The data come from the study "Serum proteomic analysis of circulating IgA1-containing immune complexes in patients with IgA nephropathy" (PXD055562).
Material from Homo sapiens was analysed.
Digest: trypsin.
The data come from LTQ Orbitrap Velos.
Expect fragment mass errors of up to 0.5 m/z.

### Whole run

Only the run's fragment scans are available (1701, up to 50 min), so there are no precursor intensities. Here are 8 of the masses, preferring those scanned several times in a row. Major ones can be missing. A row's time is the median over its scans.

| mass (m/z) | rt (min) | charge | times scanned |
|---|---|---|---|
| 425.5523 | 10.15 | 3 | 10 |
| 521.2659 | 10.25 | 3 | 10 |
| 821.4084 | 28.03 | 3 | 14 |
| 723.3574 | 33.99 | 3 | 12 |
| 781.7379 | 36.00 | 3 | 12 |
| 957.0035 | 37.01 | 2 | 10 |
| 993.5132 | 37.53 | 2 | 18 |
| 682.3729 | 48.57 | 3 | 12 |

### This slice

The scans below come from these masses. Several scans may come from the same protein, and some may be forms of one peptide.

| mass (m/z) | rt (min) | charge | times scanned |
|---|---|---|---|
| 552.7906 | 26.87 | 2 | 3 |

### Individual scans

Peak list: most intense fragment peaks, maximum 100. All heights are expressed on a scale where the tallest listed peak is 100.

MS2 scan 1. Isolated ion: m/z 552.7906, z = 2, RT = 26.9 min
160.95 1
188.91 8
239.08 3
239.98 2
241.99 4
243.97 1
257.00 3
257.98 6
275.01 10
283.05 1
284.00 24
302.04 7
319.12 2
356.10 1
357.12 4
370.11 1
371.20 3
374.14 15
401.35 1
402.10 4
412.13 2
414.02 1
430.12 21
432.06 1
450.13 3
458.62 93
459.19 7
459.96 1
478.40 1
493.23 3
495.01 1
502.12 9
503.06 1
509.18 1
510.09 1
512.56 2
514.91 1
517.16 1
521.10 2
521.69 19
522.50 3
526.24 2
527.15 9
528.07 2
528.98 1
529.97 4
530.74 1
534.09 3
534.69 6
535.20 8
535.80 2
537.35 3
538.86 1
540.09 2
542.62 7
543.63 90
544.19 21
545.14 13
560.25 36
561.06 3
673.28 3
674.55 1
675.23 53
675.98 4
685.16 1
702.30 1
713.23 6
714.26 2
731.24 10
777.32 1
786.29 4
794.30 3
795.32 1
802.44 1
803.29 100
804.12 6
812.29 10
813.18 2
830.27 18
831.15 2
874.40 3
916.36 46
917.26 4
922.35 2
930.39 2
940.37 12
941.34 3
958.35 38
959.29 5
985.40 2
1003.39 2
Likeliest peptide: EFPNDQVKK (prob. 85%) / anything else (prob. 15%)
Assignments: 257.00 y2-H2O+; 257.98 y2-NH3+; 275.01 y2+; 374.14 y3+ or b3+; 502.12 y4+; 503.06 y4+ isotope; 543.63 p-H2O++; 731.24 y6+ or b6+; 812.29 b7-H2O+; 830.27 b7+; 831.15 b7+ isotope; 940.37 b8-H2O+; 958.35 b8+; 959.29 b8+ isotope

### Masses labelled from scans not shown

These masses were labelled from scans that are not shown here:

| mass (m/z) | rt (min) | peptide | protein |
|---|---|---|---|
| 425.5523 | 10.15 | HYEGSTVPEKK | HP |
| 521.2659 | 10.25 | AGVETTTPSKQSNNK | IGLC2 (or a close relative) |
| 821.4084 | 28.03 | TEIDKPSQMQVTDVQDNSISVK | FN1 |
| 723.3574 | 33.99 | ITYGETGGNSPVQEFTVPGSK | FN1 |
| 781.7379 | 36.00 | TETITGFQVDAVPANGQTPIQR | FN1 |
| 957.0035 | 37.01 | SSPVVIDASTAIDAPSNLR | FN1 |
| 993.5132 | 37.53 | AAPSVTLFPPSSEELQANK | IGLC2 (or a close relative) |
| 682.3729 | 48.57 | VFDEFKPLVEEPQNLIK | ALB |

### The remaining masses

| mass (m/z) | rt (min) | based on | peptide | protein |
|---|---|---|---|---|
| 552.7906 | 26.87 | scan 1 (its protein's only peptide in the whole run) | EFPNDQVKK | FBXO44 (rests on one peptide) |